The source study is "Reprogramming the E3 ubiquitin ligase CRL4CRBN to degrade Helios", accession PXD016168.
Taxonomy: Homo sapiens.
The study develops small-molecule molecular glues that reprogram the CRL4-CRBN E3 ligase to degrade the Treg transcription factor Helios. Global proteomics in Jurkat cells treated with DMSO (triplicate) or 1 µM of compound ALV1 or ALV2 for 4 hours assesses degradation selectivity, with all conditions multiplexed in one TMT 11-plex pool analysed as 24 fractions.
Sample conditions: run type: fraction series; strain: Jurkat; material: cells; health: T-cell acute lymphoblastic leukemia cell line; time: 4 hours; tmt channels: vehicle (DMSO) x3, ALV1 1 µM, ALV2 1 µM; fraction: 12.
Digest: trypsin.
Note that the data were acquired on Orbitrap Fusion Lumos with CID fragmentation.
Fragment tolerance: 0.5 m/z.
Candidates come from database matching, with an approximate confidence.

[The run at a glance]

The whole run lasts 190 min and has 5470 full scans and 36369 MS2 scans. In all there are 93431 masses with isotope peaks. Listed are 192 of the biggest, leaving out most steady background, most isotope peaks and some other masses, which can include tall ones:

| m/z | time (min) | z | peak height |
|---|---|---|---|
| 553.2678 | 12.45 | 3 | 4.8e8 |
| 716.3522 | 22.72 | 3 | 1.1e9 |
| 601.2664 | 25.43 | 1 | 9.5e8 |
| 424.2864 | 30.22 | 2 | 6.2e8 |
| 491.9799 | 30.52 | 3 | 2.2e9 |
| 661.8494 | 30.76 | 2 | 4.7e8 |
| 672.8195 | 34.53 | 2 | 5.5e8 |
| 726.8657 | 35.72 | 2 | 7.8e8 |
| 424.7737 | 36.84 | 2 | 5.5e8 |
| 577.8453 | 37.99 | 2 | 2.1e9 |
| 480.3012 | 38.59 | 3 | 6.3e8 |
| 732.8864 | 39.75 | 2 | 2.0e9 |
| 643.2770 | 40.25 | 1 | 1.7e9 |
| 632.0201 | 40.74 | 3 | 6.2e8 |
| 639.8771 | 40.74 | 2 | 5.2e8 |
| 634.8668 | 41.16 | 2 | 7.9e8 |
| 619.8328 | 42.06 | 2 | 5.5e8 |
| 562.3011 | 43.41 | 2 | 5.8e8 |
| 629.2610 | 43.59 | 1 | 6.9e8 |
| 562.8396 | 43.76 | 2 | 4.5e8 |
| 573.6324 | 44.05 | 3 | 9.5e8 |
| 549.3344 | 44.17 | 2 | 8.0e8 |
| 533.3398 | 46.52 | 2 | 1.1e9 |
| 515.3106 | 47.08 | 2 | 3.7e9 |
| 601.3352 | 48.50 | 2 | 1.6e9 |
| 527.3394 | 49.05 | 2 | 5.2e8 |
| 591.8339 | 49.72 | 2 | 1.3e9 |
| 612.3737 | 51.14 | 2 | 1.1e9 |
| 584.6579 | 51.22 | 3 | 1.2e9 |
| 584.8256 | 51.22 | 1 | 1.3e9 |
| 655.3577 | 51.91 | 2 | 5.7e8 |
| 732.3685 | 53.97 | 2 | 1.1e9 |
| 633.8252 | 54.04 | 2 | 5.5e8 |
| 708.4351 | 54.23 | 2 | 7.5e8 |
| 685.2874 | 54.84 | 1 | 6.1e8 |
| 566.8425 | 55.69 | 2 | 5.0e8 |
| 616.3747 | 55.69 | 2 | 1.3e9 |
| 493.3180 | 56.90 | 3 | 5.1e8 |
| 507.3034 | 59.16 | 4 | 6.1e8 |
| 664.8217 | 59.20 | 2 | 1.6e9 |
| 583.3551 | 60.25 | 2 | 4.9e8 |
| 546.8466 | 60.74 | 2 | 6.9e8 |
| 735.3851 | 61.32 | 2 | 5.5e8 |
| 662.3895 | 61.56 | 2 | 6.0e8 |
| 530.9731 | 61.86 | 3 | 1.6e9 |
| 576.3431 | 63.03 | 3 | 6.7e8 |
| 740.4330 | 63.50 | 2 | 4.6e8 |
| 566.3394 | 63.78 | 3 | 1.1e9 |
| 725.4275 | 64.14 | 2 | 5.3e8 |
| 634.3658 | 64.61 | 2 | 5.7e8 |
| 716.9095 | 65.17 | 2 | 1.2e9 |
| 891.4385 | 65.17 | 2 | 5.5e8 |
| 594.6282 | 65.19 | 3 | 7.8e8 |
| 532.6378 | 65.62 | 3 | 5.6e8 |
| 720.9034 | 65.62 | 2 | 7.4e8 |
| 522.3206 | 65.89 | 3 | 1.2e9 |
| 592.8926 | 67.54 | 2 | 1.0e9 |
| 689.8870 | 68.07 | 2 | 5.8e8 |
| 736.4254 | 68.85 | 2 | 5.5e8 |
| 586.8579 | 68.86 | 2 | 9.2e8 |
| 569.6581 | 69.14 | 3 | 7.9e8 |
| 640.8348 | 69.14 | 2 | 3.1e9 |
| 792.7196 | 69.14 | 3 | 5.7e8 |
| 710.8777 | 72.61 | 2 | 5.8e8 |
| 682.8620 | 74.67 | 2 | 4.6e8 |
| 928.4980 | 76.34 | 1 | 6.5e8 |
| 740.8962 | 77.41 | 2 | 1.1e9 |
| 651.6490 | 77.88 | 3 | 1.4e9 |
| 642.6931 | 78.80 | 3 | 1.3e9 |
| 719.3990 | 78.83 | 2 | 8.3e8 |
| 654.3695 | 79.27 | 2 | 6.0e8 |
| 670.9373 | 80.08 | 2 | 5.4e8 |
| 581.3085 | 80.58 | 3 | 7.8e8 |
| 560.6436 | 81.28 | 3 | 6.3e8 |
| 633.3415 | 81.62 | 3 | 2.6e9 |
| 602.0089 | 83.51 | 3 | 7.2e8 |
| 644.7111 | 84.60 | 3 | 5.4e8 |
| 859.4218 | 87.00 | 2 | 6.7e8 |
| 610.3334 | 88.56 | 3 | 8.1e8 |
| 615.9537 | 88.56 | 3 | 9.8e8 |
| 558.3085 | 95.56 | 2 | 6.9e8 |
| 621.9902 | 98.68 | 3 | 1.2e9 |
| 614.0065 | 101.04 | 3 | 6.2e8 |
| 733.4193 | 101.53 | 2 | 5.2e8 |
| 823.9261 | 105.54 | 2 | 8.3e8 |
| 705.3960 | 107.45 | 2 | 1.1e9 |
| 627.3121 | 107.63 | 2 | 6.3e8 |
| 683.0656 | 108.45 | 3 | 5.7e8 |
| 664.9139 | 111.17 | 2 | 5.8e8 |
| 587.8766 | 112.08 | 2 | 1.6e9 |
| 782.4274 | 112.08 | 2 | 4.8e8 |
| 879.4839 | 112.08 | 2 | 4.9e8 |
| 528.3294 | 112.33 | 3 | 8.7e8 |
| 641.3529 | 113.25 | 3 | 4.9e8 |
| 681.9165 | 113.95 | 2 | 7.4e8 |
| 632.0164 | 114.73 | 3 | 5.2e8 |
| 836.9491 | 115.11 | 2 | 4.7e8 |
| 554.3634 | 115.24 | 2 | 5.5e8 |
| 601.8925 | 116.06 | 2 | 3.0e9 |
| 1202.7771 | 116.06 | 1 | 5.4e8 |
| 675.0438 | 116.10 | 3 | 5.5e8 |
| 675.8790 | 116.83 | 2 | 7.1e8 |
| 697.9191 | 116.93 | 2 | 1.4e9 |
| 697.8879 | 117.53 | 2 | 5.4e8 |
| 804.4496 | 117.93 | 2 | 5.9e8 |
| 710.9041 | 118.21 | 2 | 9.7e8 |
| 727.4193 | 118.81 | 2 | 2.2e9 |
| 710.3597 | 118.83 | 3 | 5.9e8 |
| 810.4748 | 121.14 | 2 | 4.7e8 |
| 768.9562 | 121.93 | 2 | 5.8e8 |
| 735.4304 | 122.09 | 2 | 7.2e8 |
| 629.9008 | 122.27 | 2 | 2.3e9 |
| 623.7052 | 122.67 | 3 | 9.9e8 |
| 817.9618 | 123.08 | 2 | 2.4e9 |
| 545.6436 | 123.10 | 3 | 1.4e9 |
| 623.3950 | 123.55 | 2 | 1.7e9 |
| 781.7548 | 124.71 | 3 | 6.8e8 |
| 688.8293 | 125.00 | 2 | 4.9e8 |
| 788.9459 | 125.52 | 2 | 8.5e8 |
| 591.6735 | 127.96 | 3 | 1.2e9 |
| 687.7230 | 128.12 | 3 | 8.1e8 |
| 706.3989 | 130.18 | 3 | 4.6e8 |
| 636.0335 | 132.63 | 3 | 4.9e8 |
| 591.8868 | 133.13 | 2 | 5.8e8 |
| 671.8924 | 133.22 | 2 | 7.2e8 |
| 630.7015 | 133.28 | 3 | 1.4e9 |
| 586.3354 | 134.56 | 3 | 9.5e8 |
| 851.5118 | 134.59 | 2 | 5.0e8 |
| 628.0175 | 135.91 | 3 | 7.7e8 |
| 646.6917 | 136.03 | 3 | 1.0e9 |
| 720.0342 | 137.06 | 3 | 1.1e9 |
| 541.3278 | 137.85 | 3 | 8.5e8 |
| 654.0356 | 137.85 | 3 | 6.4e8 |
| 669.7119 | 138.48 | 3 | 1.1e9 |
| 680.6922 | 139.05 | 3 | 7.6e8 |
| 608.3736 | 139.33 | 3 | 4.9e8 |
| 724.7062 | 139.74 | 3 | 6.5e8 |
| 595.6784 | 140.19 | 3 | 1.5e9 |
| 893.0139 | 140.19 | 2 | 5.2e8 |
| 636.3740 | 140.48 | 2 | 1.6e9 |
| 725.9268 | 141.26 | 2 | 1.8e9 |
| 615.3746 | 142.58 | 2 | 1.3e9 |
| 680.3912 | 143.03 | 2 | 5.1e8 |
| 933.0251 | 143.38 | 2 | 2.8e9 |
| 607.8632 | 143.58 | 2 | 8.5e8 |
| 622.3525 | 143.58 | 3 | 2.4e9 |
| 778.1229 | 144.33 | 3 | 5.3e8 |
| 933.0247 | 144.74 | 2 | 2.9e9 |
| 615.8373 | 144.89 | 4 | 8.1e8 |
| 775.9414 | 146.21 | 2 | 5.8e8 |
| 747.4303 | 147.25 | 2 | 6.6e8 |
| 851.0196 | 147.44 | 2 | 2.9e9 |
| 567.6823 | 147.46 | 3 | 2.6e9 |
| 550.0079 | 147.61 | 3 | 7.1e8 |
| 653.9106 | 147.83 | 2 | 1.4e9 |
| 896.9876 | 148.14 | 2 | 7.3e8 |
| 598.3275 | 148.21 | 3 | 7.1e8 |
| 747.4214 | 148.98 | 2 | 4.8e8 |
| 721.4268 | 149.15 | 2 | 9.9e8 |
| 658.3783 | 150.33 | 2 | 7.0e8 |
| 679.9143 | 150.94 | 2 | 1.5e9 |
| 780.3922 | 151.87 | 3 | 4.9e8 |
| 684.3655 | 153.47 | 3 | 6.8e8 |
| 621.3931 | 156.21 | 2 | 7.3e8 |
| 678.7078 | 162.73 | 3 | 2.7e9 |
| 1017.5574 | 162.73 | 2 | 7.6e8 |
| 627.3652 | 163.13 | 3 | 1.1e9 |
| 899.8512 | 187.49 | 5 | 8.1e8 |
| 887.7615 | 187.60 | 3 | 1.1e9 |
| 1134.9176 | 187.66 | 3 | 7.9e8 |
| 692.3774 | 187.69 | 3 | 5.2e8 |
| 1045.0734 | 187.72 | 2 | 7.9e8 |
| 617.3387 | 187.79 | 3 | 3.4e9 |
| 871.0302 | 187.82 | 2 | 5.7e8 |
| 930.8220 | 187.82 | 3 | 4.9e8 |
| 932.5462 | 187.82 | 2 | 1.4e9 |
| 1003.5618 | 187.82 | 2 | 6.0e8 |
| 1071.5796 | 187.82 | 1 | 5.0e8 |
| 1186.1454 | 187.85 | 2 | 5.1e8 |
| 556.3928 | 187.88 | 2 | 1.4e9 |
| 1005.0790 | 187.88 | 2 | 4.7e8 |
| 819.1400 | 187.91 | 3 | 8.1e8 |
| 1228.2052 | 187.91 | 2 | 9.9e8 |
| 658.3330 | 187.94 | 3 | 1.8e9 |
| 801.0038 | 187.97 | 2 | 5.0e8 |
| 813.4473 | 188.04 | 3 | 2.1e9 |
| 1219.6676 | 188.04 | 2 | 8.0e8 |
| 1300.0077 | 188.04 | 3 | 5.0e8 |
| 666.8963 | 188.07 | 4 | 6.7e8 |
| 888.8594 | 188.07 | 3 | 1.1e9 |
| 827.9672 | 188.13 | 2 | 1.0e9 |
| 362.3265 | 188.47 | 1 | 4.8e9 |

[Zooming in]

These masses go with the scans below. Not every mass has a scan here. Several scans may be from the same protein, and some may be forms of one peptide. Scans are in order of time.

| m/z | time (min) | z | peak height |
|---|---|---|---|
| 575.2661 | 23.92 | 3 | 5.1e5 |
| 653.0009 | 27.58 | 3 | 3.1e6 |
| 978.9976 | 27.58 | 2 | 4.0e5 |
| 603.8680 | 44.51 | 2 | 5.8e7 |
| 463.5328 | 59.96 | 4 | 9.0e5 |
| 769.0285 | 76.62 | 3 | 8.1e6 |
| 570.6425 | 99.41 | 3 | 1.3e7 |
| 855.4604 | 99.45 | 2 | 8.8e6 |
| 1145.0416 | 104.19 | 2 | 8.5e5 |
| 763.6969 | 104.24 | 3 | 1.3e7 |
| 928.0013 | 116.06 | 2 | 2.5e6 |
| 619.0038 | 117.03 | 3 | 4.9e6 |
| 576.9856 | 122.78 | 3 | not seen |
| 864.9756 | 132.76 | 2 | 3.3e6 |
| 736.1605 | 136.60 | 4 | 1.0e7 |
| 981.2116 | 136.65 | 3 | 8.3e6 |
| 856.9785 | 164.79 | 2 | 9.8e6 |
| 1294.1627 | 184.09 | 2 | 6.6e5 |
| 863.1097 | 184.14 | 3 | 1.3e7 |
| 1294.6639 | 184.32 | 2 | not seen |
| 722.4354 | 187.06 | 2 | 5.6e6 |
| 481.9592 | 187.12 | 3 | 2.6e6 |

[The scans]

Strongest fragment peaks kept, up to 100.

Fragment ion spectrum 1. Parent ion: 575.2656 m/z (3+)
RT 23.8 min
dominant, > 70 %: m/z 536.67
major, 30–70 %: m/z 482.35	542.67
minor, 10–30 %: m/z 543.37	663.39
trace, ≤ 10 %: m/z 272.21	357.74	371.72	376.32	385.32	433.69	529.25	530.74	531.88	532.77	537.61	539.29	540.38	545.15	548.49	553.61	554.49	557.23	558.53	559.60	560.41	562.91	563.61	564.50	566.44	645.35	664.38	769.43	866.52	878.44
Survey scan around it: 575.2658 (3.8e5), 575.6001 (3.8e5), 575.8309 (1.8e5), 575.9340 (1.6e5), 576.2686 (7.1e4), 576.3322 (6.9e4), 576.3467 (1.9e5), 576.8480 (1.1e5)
Annotated peaks: no assignments
Ranked matches: unidentified

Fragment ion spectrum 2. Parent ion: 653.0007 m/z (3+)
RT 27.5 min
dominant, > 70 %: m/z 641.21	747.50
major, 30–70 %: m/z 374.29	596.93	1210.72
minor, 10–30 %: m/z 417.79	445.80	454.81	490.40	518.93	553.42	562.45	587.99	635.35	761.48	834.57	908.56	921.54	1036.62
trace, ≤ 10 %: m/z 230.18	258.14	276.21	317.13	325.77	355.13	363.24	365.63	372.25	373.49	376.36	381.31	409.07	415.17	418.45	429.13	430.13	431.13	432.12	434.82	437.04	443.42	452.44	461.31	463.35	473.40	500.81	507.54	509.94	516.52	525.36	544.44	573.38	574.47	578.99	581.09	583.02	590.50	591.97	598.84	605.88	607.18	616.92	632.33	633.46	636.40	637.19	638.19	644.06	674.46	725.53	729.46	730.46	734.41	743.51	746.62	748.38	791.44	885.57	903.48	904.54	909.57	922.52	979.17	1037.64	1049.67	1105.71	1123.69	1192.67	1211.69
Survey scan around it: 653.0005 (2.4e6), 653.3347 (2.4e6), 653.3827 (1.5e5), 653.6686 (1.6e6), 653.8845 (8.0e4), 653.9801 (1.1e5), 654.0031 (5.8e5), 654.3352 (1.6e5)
Annotated peaks:
374.29 y(4)^2+
376.36 y(1)
417.79 y(5)^2+
445.80 b(6)-H2O^2+
452.44 y(6)-H2O^2+
454.81 b(6)^2+
461.31 y(6)^2+
490.40 y(2)
509.94 b(7)-H2O^2+
516.52 y(7)-H2O^2+
518.93 b(7)^2+
525.36 y(7)^2+
553.42 b(8)-H2O^2+
562.45 b(8)^2+
573.38 b(3)
574.47 b(3) iso1
596.93 b(9)-H2O^2+
598.84 y(8)^2+
605.88 b(9)^2+
674.46 b(4)
725.53 b(11)-H2O^2+
729.46 y(4)-H2O
730.46 y(4)-NH3
743.51 b(5)-H2O
747.50 y(4)
748.38 y(4) iso1
761.48 b(5)
834.57 y(5)
908.56 b(6)
909.57 b(6) iso1
921.54 y(6)
922.52 y(6) iso1
1036.62 b(7)
1037.64 b(7) iso1
1049.67 y(7)
1123.69 b(8)
1192.67 b(9)-H2O
1210.72 b(9)
1211.69 b(9) iso1
Ranked matches:
* (tmt)-SQQTSFQSSPC(cam)NK(tmt) (0.99)
Protein: Transcriptional repressor NF-X1 (NFX1, Q12986)

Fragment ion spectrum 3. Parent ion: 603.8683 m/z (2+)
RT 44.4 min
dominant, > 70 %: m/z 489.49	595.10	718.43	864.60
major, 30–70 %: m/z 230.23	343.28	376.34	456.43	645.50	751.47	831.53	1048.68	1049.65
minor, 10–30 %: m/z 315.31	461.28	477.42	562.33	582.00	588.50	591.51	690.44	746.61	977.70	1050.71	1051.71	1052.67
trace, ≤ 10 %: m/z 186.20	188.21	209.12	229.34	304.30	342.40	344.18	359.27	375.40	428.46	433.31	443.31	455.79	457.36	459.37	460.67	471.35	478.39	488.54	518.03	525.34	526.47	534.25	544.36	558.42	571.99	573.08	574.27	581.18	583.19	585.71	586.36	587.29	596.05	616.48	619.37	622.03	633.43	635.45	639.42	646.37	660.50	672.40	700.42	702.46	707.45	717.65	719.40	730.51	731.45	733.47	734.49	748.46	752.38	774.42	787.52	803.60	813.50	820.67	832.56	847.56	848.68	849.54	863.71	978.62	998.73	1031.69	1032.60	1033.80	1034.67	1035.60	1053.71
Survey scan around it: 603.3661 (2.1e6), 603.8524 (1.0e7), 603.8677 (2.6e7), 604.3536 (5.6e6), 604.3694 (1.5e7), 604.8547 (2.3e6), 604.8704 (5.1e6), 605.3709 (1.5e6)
Annotated peaks: no assignments
Ranked matches: unknown

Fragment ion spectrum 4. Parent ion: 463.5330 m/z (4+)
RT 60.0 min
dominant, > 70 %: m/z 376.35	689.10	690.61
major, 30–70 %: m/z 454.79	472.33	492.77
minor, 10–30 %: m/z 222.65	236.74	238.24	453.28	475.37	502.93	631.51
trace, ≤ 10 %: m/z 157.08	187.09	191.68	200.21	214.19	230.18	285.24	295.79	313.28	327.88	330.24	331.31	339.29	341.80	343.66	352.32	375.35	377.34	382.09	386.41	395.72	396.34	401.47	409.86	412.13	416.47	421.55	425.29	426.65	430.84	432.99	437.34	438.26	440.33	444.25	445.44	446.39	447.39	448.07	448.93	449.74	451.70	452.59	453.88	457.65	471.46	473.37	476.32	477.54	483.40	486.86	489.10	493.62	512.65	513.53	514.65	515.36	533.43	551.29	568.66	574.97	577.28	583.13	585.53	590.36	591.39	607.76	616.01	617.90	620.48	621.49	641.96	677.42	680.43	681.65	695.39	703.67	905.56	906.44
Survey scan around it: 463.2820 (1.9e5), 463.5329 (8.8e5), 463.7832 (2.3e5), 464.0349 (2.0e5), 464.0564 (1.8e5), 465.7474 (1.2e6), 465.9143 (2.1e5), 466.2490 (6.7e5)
Annotated peaks:
236.74 b(2)^2+
238.24 y(2)^2+
376.35 y(1)
377.34 y(1) iso1
444.25 a(2)
472.33 b(2)
473.37 b(2) iso1
475.37 y(2)
476.32 y(2) iso1
492.77 b(11)^3+
574.97 b(8)^2+
585.53 y(8)^2+
590.36 y(3)
591.39 y(3) iso1
631.51 b(9)^2+
641.96 y(9)^2+
681.65 y(10)-H2O^2+
689.10 b(10)^2+
690.61 y(10)^2+
Ranked matches:
* NK(tmt)PILHTDLDVK(tmt) (0.99)
Protein: CCR4-NOT transcription complex subunit 1 (CNOT1, A5YKK6)

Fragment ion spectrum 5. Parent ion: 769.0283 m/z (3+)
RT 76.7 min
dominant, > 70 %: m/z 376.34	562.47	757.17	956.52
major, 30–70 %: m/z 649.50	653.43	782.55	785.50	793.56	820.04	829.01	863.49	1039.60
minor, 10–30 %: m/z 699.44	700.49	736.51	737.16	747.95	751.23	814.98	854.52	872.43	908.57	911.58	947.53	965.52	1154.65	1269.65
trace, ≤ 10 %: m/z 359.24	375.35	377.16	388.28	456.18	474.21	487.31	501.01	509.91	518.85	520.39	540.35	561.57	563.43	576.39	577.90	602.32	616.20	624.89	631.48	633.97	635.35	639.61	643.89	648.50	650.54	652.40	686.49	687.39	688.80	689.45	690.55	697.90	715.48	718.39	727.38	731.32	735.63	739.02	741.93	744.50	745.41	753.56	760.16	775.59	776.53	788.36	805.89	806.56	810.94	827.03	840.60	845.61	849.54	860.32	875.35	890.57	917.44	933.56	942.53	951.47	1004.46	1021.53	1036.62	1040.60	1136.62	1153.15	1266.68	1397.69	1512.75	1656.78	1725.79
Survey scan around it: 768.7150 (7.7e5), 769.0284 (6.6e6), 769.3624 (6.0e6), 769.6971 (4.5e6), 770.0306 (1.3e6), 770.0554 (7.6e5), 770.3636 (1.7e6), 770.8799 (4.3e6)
Annotated peaks:
376.34 y(1)
518.85 y(7)^2+
540.35 b(2)
562.47 y(2)
563.43 y(2) iso1
576.39 y(8)^2+
577.90 b(7)^2+
631.48 y(3)-H2O
633.97 y(9)^2+
649.50 y(3)
650.54 y(3) iso1
653.43 b(3)
697.90 y(10)^2+
699.44 b(9)^2+
736.51 y(4)
747.95 b(10)-H2O^2+
757.17 b(10)^2+
775.59 y(5)-H2O
782.55 b(4)
785.50 b(11)^2+
793.56 y(5)
820.04 b(12)-H2O^2+
827.03 y(12)^2+
829.01 b(12)^2+
863.49 b(13)-H2O^2+
872.43 b(13)^2+
890.57 y(6)-H2O
908.57 y(6)
911.58 b(5)
1036.62 y(7)
1039.60 b(6)
1040.60 b(6) iso1
1136.62 b(7)-H2O
1154.65 b(7)
1266.68 y(9)
1269.65 b(8)
1397.69 b(9)
1512.75 b(10)
1656.78 b(12)
1725.79 b(13)-H2O
Ranked matches:
* (tmt)-M(ox)YIEEQDDQDGSSWK(tmt) (0.99)
Protein: Remodeling and spacing factor 1 (RSF1, Q96T23)

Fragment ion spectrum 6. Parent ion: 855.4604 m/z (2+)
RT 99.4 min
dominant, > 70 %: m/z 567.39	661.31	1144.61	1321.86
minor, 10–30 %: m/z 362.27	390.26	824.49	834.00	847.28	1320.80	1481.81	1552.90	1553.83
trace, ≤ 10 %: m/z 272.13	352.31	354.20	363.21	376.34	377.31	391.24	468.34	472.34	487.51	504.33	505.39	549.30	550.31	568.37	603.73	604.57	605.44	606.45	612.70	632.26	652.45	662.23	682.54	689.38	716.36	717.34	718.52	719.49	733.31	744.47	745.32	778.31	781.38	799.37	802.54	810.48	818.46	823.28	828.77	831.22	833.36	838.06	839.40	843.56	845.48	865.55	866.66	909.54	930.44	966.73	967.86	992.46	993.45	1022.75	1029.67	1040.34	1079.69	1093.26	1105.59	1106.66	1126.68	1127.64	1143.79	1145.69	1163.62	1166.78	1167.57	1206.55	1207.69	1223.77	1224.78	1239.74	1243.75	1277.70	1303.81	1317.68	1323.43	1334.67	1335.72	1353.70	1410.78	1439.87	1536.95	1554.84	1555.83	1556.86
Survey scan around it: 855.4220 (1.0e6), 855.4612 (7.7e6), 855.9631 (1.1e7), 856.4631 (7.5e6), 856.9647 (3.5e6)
Annotated peaks:
362.27 a(1)
376.34 y(1)
377.31 y(1) iso1
390.26 b(1)
391.24 b(1) iso1
504.33 y(2)
505.39 y(2) iso1
605.44 y(3)
661.31 y(9)^2+
718.52 y(4)
865.55 y(5)
1105.59 b(7)
1126.68 y(7)
1206.55 b(8)
1223.77 y(8)
1303.81 y(9)-NH3
1320.80 y(9)
Ranked matches:
* (tmt)-C(cam)PPC(cam)TFLTQK(tmt) (0.99)
Protein: Transcriptional repressor NF-X1 (NFX1, Q12986)

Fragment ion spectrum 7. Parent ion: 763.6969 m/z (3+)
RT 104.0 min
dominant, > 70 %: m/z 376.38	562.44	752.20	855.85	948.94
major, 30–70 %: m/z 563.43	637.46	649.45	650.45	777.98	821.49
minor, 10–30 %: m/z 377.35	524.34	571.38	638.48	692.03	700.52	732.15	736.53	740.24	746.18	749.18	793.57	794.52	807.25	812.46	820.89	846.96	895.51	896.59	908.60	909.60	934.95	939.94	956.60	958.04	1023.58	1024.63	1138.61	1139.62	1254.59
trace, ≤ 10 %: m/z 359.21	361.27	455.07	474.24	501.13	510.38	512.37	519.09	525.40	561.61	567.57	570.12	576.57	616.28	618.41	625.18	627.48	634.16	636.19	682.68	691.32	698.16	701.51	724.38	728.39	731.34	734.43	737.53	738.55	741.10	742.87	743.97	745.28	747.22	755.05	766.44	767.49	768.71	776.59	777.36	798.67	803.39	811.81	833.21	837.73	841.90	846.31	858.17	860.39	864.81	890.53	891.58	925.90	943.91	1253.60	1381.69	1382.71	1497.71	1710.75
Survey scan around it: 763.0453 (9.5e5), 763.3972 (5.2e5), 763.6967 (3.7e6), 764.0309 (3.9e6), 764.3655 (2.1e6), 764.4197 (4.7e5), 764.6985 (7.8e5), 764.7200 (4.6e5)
Relative to scan 5, this peptide measures about 15.99 Da lighter. Shared peaks include that scan's y(2), y(3), y(4), y(5), y(6), y(7)^2+, y(8)^2+ and y(10)^2+. Moved by the same mass: scan 5's b(2) to 524.34, b(3) to 637.46, b(4) to 766.44, b(5) to 895.51, b(6) to 1023.58.
Annotated peaks:
361.27 b(1)
376.38 y(1)
377.35 y(1) iso1
519.09 y(7)^2+
524.34 b(2)
525.40 b(2) iso1
562.44 y(2)
563.43 y(2) iso1
576.57 y(8)^2+
618.41 b(8)-H2O^2+
627.48 b(8)^2+
637.46 b(3)
638.48 b(3) iso1
649.45 y(3)
650.45 y(3) iso1
698.16 y(10)^2+
736.53 y(4)
737.53 y(4) iso1
749.18 b(10)^2+
766.44 b(4)
776.59 y(5)-NH3
777.36 b(11)^2+
793.57 y(5)
820.89 b(12)^2+
864.81 b(13)^2+
890.53 y(6)-H2O
895.51 b(5)
896.59 b(5) iso1
908.60 y(6)
909.60 y(6) iso1
1023.58 b(6)
1138.61 b(7)
1253.60 b(8)
1381.69 b(9)
1710.75 b(13)-NH3
Ranked matches:
* (tmt)-MYIEEQDDQDGSSWK(tmt) (0.99)
Protein: Remodeling and spacing factor 1 (RSF1, Q96T23)

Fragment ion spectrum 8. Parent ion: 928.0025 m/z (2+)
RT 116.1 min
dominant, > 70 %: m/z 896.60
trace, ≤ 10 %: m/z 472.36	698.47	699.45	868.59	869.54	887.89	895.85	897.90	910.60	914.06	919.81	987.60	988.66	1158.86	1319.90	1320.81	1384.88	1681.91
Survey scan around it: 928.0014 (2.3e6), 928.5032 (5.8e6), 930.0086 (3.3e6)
Annotated peaks:
472.36 b(3)
698.47 b(5)
868.59 b(7)
Ranked matches:
* (tmt)-GNAPEGLPQLM(ox)EVVR (0.60)
* something else (0.40)
Protein: CCR4-NOT transcription complex subunit 1 (CNOT1, A5YKK6), if the peptide is right

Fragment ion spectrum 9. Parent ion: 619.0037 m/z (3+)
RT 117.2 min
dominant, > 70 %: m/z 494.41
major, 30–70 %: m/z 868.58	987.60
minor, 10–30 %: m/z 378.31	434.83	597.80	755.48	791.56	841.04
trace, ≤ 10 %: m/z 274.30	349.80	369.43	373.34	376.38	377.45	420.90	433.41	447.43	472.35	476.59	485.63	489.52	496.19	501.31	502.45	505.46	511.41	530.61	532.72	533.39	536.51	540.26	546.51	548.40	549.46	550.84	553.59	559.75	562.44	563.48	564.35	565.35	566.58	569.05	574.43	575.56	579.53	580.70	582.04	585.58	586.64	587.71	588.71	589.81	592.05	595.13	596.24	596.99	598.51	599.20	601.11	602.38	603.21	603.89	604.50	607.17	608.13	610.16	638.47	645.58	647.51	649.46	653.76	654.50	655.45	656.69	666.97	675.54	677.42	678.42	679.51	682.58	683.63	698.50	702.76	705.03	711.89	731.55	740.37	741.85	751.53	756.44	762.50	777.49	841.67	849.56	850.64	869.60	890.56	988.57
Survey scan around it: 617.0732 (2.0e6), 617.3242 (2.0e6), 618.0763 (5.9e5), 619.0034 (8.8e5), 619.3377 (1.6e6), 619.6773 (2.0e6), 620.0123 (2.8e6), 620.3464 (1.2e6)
Annotated peaks:
274.30 y(2)
378.31 b(6)^2+
434.83 b(7)^2+
472.35 b(3)
494.41 y(8)^2+
502.45 y(4)
550.84 y(9)^2+
649.46 y(5)
677.42 b(11)^2+
698.50 b(5)
755.48 b(6)
756.44 b(6) iso1
762.50 y(6)
791.56 b(13)^2+
841.04 b(14)^2+
868.58 b(7)
869.60 b(7) iso1
890.56 y(7)
987.60 y(8)
988.57 y(8) iso1
Ranked matches:
* (tmt)-GNAPEGLPQLM(ox)EVVR (0.99)
Protein: CCR4-NOT transcription complex subunit 1 (CNOT1, A5YKK6)

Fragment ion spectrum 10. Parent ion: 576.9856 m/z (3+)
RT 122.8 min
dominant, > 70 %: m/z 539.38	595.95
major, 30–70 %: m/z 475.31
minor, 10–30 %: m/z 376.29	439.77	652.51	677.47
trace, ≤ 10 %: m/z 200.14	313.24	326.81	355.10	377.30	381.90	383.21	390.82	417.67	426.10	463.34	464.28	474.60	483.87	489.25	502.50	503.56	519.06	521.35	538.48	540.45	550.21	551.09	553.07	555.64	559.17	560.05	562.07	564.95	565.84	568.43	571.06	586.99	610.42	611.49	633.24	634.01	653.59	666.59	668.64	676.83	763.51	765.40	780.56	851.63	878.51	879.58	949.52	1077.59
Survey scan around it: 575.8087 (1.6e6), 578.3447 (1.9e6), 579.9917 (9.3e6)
Annotated peaks:
355.10 b(4)^2+
376.29 y(1)
377.30 y(1) iso1
383.21 b(5)^2+
390.82 y(4)^2+
439.77 b(6)^2+
475.31 b(7)^2+
539.38 y(2)
540.45 y(2) iso1
571.06 precursor-H2O^3+
595.95 b(9)^2+
652.51 y(3)
653.59 y(3) iso1
677.47 b(10)^2+
765.40 b(5)
780.56 y(4)
878.51 b(6)
879.58 b(6) iso1
949.52 b(7)
1077.59 b(8)
Ranked matches:
* (tmt)-EAM(ox)MGLAQLYK(tmt) (0.50)
* (tmt)-EAMM(ox)GLAQIYK(tmt) (0.30)
* (tmt)-EAMM(ox)GLAQLYK(tmt) (0.20)
Protein: Sister chromatid cohesion protein PDS5 homolog B (PDS5B, Q9NTI5) (or a close relative)

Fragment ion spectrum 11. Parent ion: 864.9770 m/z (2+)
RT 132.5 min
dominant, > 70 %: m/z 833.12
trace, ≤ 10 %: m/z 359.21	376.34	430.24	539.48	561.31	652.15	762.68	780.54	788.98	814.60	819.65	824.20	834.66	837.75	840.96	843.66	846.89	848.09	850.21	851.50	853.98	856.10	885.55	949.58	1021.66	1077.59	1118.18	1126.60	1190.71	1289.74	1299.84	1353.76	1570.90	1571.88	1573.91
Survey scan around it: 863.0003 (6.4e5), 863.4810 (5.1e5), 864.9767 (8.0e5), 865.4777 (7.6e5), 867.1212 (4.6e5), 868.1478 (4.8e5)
Annotated peaks:
539.48 y(2)
851.50 y(5)
856.10 precursor-H2O^2+
1021.66 y(7)
Ranked matches:
* (tmt)-EAMM(ox)GLAQIYK(tmt) (0.50)
* (tmt)-EAMM(ox)GLAQLYK(tmt) (0.35)
* something else (0.15)
Protein: Sister chromatid cohesion protein PDS5 homolog B (PDS5B, Q9NTI5) (or a close relative)

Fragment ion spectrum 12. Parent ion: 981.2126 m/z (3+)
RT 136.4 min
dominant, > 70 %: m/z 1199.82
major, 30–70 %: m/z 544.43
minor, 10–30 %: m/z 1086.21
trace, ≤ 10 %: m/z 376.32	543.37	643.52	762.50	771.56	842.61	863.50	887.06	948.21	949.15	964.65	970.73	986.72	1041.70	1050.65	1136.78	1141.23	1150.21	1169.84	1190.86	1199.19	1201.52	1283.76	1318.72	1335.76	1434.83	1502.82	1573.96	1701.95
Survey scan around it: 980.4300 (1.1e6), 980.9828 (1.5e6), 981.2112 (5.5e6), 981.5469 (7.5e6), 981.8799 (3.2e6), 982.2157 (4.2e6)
Annotated peaks:
376.32 y(1)
544.43 y(3)
643.52 y(4)
762.50 b(5)
771.56 y(5)
842.61 y(6)
863.50 b(6)
887.06 b(16)^2+
964.65 b(7)
1041.70 y(8)
1086.21 b(20)^2+
1150.21 b(21)^2+
1199.82 b(22)^2+
1318.72 b(11)
1502.82 b(13)
1573.96 b(14)
1701.95 b(15)
Ranked matches:
* (tmt)-M(ox)QGSITTPGSIALAQAQAQAQVPAK(tmt) (0.99)
Protein: CCR4-NOT transcription complex subunit 1 (CNOT1, A5YKK6)

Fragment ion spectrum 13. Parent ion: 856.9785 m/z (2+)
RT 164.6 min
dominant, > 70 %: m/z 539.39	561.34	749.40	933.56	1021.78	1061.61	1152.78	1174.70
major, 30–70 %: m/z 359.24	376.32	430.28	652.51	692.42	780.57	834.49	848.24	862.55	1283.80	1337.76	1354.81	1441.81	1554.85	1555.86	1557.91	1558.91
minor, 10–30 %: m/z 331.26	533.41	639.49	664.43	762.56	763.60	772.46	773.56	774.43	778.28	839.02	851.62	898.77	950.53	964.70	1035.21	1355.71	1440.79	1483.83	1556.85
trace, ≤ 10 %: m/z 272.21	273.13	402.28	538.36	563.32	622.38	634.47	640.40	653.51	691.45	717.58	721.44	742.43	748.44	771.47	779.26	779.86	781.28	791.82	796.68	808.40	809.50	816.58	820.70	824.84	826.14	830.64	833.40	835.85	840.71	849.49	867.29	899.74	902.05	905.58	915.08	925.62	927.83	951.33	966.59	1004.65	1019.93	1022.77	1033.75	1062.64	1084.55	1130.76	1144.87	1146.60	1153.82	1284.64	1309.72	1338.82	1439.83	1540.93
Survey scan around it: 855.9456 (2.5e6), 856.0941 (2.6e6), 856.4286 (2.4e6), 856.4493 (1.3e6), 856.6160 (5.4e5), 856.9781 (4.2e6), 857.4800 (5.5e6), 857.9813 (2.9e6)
Annotated peaks:
331.26 a(1)
359.24 b(1)
376.32 y(1)
402.28 a(2)
430.28 b(2)
533.41 a(3)
539.39 y(2)
561.34 b(3)
634.47 y(3)-H2O
652.51 y(3)
653.51 y(3) iso1
664.43 a(4)
692.42 b(4)
721.44 a(5)
749.40 b(5)
762.56 y(4)-H2O
763.60 y(4)-NH3
780.57 y(4)
848.24 precursor-H2O^2+
851.62 y(5)
862.55 b(6)
905.58 a(7)
933.56 b(7)
964.70 y(6)
1004.65 y(7)-NH3
1021.78 y(7)
1022.77 y(7) iso1
1061.61 b(8)
1062.64 b(8) iso1
1152.78 y(8)
1153.82 y(8) iso1
1174.70 b(9)
1283.80 y(9)
1284.64 y(9) iso1
1309.72 a(10)
1337.76 b(10)
1338.82 b(10) iso1
1354.81 y(10)
1355.71 y(10) iso1
Ranked matches:
* (tmt)-EAMMGLAQIYK(tmt) (0.55)
* (tmt)-EAMMGLAQLYK(tmt) (0.40)
Protein: Sister chromatid cohesion protein PDS5 homolog B (PDS5B, Q9NTI5) (or a close relative)

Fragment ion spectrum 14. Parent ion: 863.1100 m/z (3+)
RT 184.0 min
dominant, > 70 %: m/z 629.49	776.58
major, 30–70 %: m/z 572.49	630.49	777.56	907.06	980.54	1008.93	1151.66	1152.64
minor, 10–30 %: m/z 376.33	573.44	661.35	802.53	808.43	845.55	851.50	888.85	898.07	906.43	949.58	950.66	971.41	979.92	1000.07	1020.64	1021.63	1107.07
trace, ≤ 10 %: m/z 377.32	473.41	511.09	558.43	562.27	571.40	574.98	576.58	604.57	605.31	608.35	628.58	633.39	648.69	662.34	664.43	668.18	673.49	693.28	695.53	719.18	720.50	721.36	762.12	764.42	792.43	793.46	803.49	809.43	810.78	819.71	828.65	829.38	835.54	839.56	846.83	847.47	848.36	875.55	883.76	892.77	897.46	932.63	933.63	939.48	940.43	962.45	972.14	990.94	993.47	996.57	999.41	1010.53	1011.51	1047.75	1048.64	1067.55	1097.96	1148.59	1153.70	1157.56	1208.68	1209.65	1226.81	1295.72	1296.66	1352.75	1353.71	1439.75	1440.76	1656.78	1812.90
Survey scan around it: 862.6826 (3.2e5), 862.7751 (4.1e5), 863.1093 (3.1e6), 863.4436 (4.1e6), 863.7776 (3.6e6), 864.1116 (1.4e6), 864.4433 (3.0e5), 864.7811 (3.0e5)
Annotated peaks:
376.33 y(1)
377.32 y(1) iso1
558.43 b(3)
572.49 y(3)
573.44 y(3) iso1
574.98 y(9)^2+
629.49 y(4)
630.49 y(4) iso1
673.49 b(4)
719.18 y(13)^2+
720.50 b(12)^2+
776.58 y(5)
777.56 y(5) iso1
802.53 b(5)
803.49 b(5) iso1
819.71 b(14)-H2O^2+ or y(15)^2+
828.65 b(14)^2+
875.55 y(6)
906.43 b(16)^2+
932.63 y(7)
949.58 b(6)
950.66 b(6) iso1
979.92 b(17)^2+
1008.93 b(18)^2+
1020.64 b(7)
1021.63 b(7) iso1
1047.75 y(8)
1048.64 y(8) iso1
1151.66 b(8)
1152.64 b(8) iso1
1208.68 b(9)
1209.65 b(9) iso1
1295.72 b(10)
1296.66 b(10) iso1
1352.75 b(11)
1439.75 b(12)
Ranked matches:
* (tmt)-TNLDEFAMGSGSTDGVFGPVK(tmt) (0.99)
Protein: Glutamyl-tRNA(Gln) amidotransferase subunit A, mitochondrial (QRSL1, Q9H0R6)

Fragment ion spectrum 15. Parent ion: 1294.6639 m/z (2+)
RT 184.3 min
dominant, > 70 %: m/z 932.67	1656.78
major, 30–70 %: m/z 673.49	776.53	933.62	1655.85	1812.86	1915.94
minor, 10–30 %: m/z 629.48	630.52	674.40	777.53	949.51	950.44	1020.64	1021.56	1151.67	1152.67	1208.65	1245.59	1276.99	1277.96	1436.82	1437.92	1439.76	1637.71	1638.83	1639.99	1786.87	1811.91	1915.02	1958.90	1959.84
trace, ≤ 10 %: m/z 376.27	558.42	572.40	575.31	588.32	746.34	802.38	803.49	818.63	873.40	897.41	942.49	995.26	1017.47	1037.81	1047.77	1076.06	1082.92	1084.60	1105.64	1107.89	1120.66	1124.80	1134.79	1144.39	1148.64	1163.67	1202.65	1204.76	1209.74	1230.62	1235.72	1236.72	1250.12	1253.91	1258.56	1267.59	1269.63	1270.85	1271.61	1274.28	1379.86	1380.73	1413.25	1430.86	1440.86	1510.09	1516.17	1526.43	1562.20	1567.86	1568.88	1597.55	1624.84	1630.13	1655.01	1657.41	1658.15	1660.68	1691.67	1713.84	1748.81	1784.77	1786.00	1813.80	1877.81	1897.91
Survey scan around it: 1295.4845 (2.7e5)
Annotated peaks:
376.27 y(1)
558.42 b(3)
572.40 y(3)
629.48 y(4)
673.49 b(4)
674.40 b(4) iso1
776.53 y(5)
777.53 y(5) iso1
802.38 b(5)
932.67 y(7)
933.62 y(7) iso1
949.51 b(6)
1020.64 b(7)
1021.56 b(7) iso1
1047.77 y(8)
1148.64 y(9)
1151.67 b(8)
1152.67 b(8) iso1
1208.65 b(9)
1209.74 b(9) iso1
1235.72 y(10)
1379.86 y(12)
1436.82 y(13)
1437.92 y(13) iso1
1439.76 b(12)
1440.86 b(12) iso1
1567.86 y(14)
1655.85 b(14)
1811.91 b(16)
1915.02 y(17)
1958.90 b(17)
Ranked matches:
* (tmt)-TNLDEFAMGSGSTDGVFGPVK(tmt) with an M+1 precursor (0.99)
Protein: Glutamyl-tRNA(Gln) amidotransferase subunit A, mitochondrial (QRSL1, Q9H0R6)

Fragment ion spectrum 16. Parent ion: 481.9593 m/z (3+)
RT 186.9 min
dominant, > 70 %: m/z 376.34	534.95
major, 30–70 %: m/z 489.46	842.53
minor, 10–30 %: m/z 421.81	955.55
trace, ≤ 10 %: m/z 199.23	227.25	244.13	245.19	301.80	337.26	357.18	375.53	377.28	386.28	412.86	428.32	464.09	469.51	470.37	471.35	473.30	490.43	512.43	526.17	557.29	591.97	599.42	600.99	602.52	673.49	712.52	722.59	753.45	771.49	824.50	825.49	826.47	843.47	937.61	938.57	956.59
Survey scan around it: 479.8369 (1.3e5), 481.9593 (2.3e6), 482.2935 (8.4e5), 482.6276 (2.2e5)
Annotated peaks:
244.13 b(2)
245.19 y(2)^2+
301.80 y(3)^2+
337.26 y(4)^2+
357.18 b(3)
376.34 y(1)
421.81 b(8)^2+
471.35 y(2)-H2O
489.46 y(2)
490.43 y(2) iso1
534.95 b(10)^2+
557.29 b(5)
600.99 y(9)^2+
602.52 y(3)
771.49 b(7)
824.50 b(8)-H2O
825.49 b(8)-NH3
826.47 b(8)-NH3 iso1
842.53 b(8)
843.47 b(8) iso1
955.55 b(9)
956.59 b(9) iso1
Ranked matches:
* NELAETLALLK(tmt) (0.99)
Protein: Remodeling and spacing factor 1 (RSF1, Q96T23)

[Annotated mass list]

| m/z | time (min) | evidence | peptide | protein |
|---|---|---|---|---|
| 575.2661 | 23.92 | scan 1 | no label | - |
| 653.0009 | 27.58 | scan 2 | (tmt)-SQQTSFQSSPC(cam)NK(tmt) | NFX1 |
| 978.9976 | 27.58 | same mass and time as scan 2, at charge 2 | (tmt)-SQQTSFQSSPC(cam)NK(tmt) | NFX1 |
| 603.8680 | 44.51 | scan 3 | no label | - |
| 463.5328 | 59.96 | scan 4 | NK(tmt)PILHTDLDVK(tmt) | CNOT1 |
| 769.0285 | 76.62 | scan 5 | (tmt)-M(ox)YIEEQDDQDGSSWK(tmt) | RSF1 |
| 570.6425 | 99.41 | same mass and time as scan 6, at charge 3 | (tmt)-C(cam)PPC(cam)TFLTQK(tmt) | NFX1 |
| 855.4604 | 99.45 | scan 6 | (tmt)-C(cam)PPC(cam)TFLTQK(tmt) | NFX1 |
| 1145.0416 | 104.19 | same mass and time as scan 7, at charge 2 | (tmt)-MYIEEQDDQDGSSWK(tmt) | RSF1 |
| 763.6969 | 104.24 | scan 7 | (tmt)-MYIEEQDDQDGSSWK(tmt) | RSF1 |
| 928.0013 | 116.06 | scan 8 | (tmt)-GNAPEGLPQLM(ox)EVVR (uncertain) | CNOT1, if the peptide is right |
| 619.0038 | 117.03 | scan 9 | (tmt)-GNAPEGLPQLM(ox)EVVR | CNOT1 |
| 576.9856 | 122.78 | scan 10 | (tmt)-EAM(ox)MGLAQLYK(tmt) (site uncertain) | PDS5B (or a close relative) |
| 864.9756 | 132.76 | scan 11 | (tmt)-EAMM(ox)GLAQIYK(tmt) (I or L uncertain) | PDS5B (or a close relative) |
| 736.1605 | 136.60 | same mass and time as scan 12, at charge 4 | (tmt)-M(ox)QGSITTPGSIALAQAQAQAQVPAK(tmt) | CNOT1 |
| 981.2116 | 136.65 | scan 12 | (tmt)-M(ox)QGSITTPGSIALAQAQAQAQVPAK(tmt) | CNOT1 |
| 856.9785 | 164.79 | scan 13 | (tmt)-EAMMGLAQIYK(tmt) (I or L uncertain) | PDS5B (or a close relative) |
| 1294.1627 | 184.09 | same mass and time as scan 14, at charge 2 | (tmt)-TNLDEFAMGSGSTDGVFGPVK(tmt) | QRSL1 |
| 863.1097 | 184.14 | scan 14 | (tmt)-TNLDEFAMGSGSTDGVFGPVK(tmt) | QRSL1 |
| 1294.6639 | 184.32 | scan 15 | (tmt)-TNLDEFAMGSGSTDGVFGPVK(tmt) with an M+1 precursor | QRSL1 |
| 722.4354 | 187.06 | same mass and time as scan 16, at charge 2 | NELAETLALLK(tmt) | RSF1 |
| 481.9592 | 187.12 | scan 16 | NELAETLALLK(tmt) | RSF1 |

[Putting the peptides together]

- Scans 2 and 6: 2 peptides of Transcriptional repressor NF-X1 (NFX1, Q12986). These scans cover residues 82-94 and 792-801 of its 1120 residues.
- Scans 4, 9 and 12: 3 peptides of CCR4-NOT transcription complex subunit 1 (CNOT1, A5YKK6). These scans cover residues 1005-1029, 1207-1218 and 1800-1814 of its 2376 residues. Scan 8 may belong here too.
- Scans 5, 7 and 16: 2 peptides of Remodeling and spacing factor 1 (RSF1, Q96T23). These scans cover residues 175-189 and 196-206 of its 1441 residues.
- Scans 10, 11 and 13: 2 peptides of Sister chromatid cohesion protein PDS5 homolog B (PDS5B, Q9NTI5). These scans cover residues 407-417 of its 1447 residues. Each could also come from a close relative.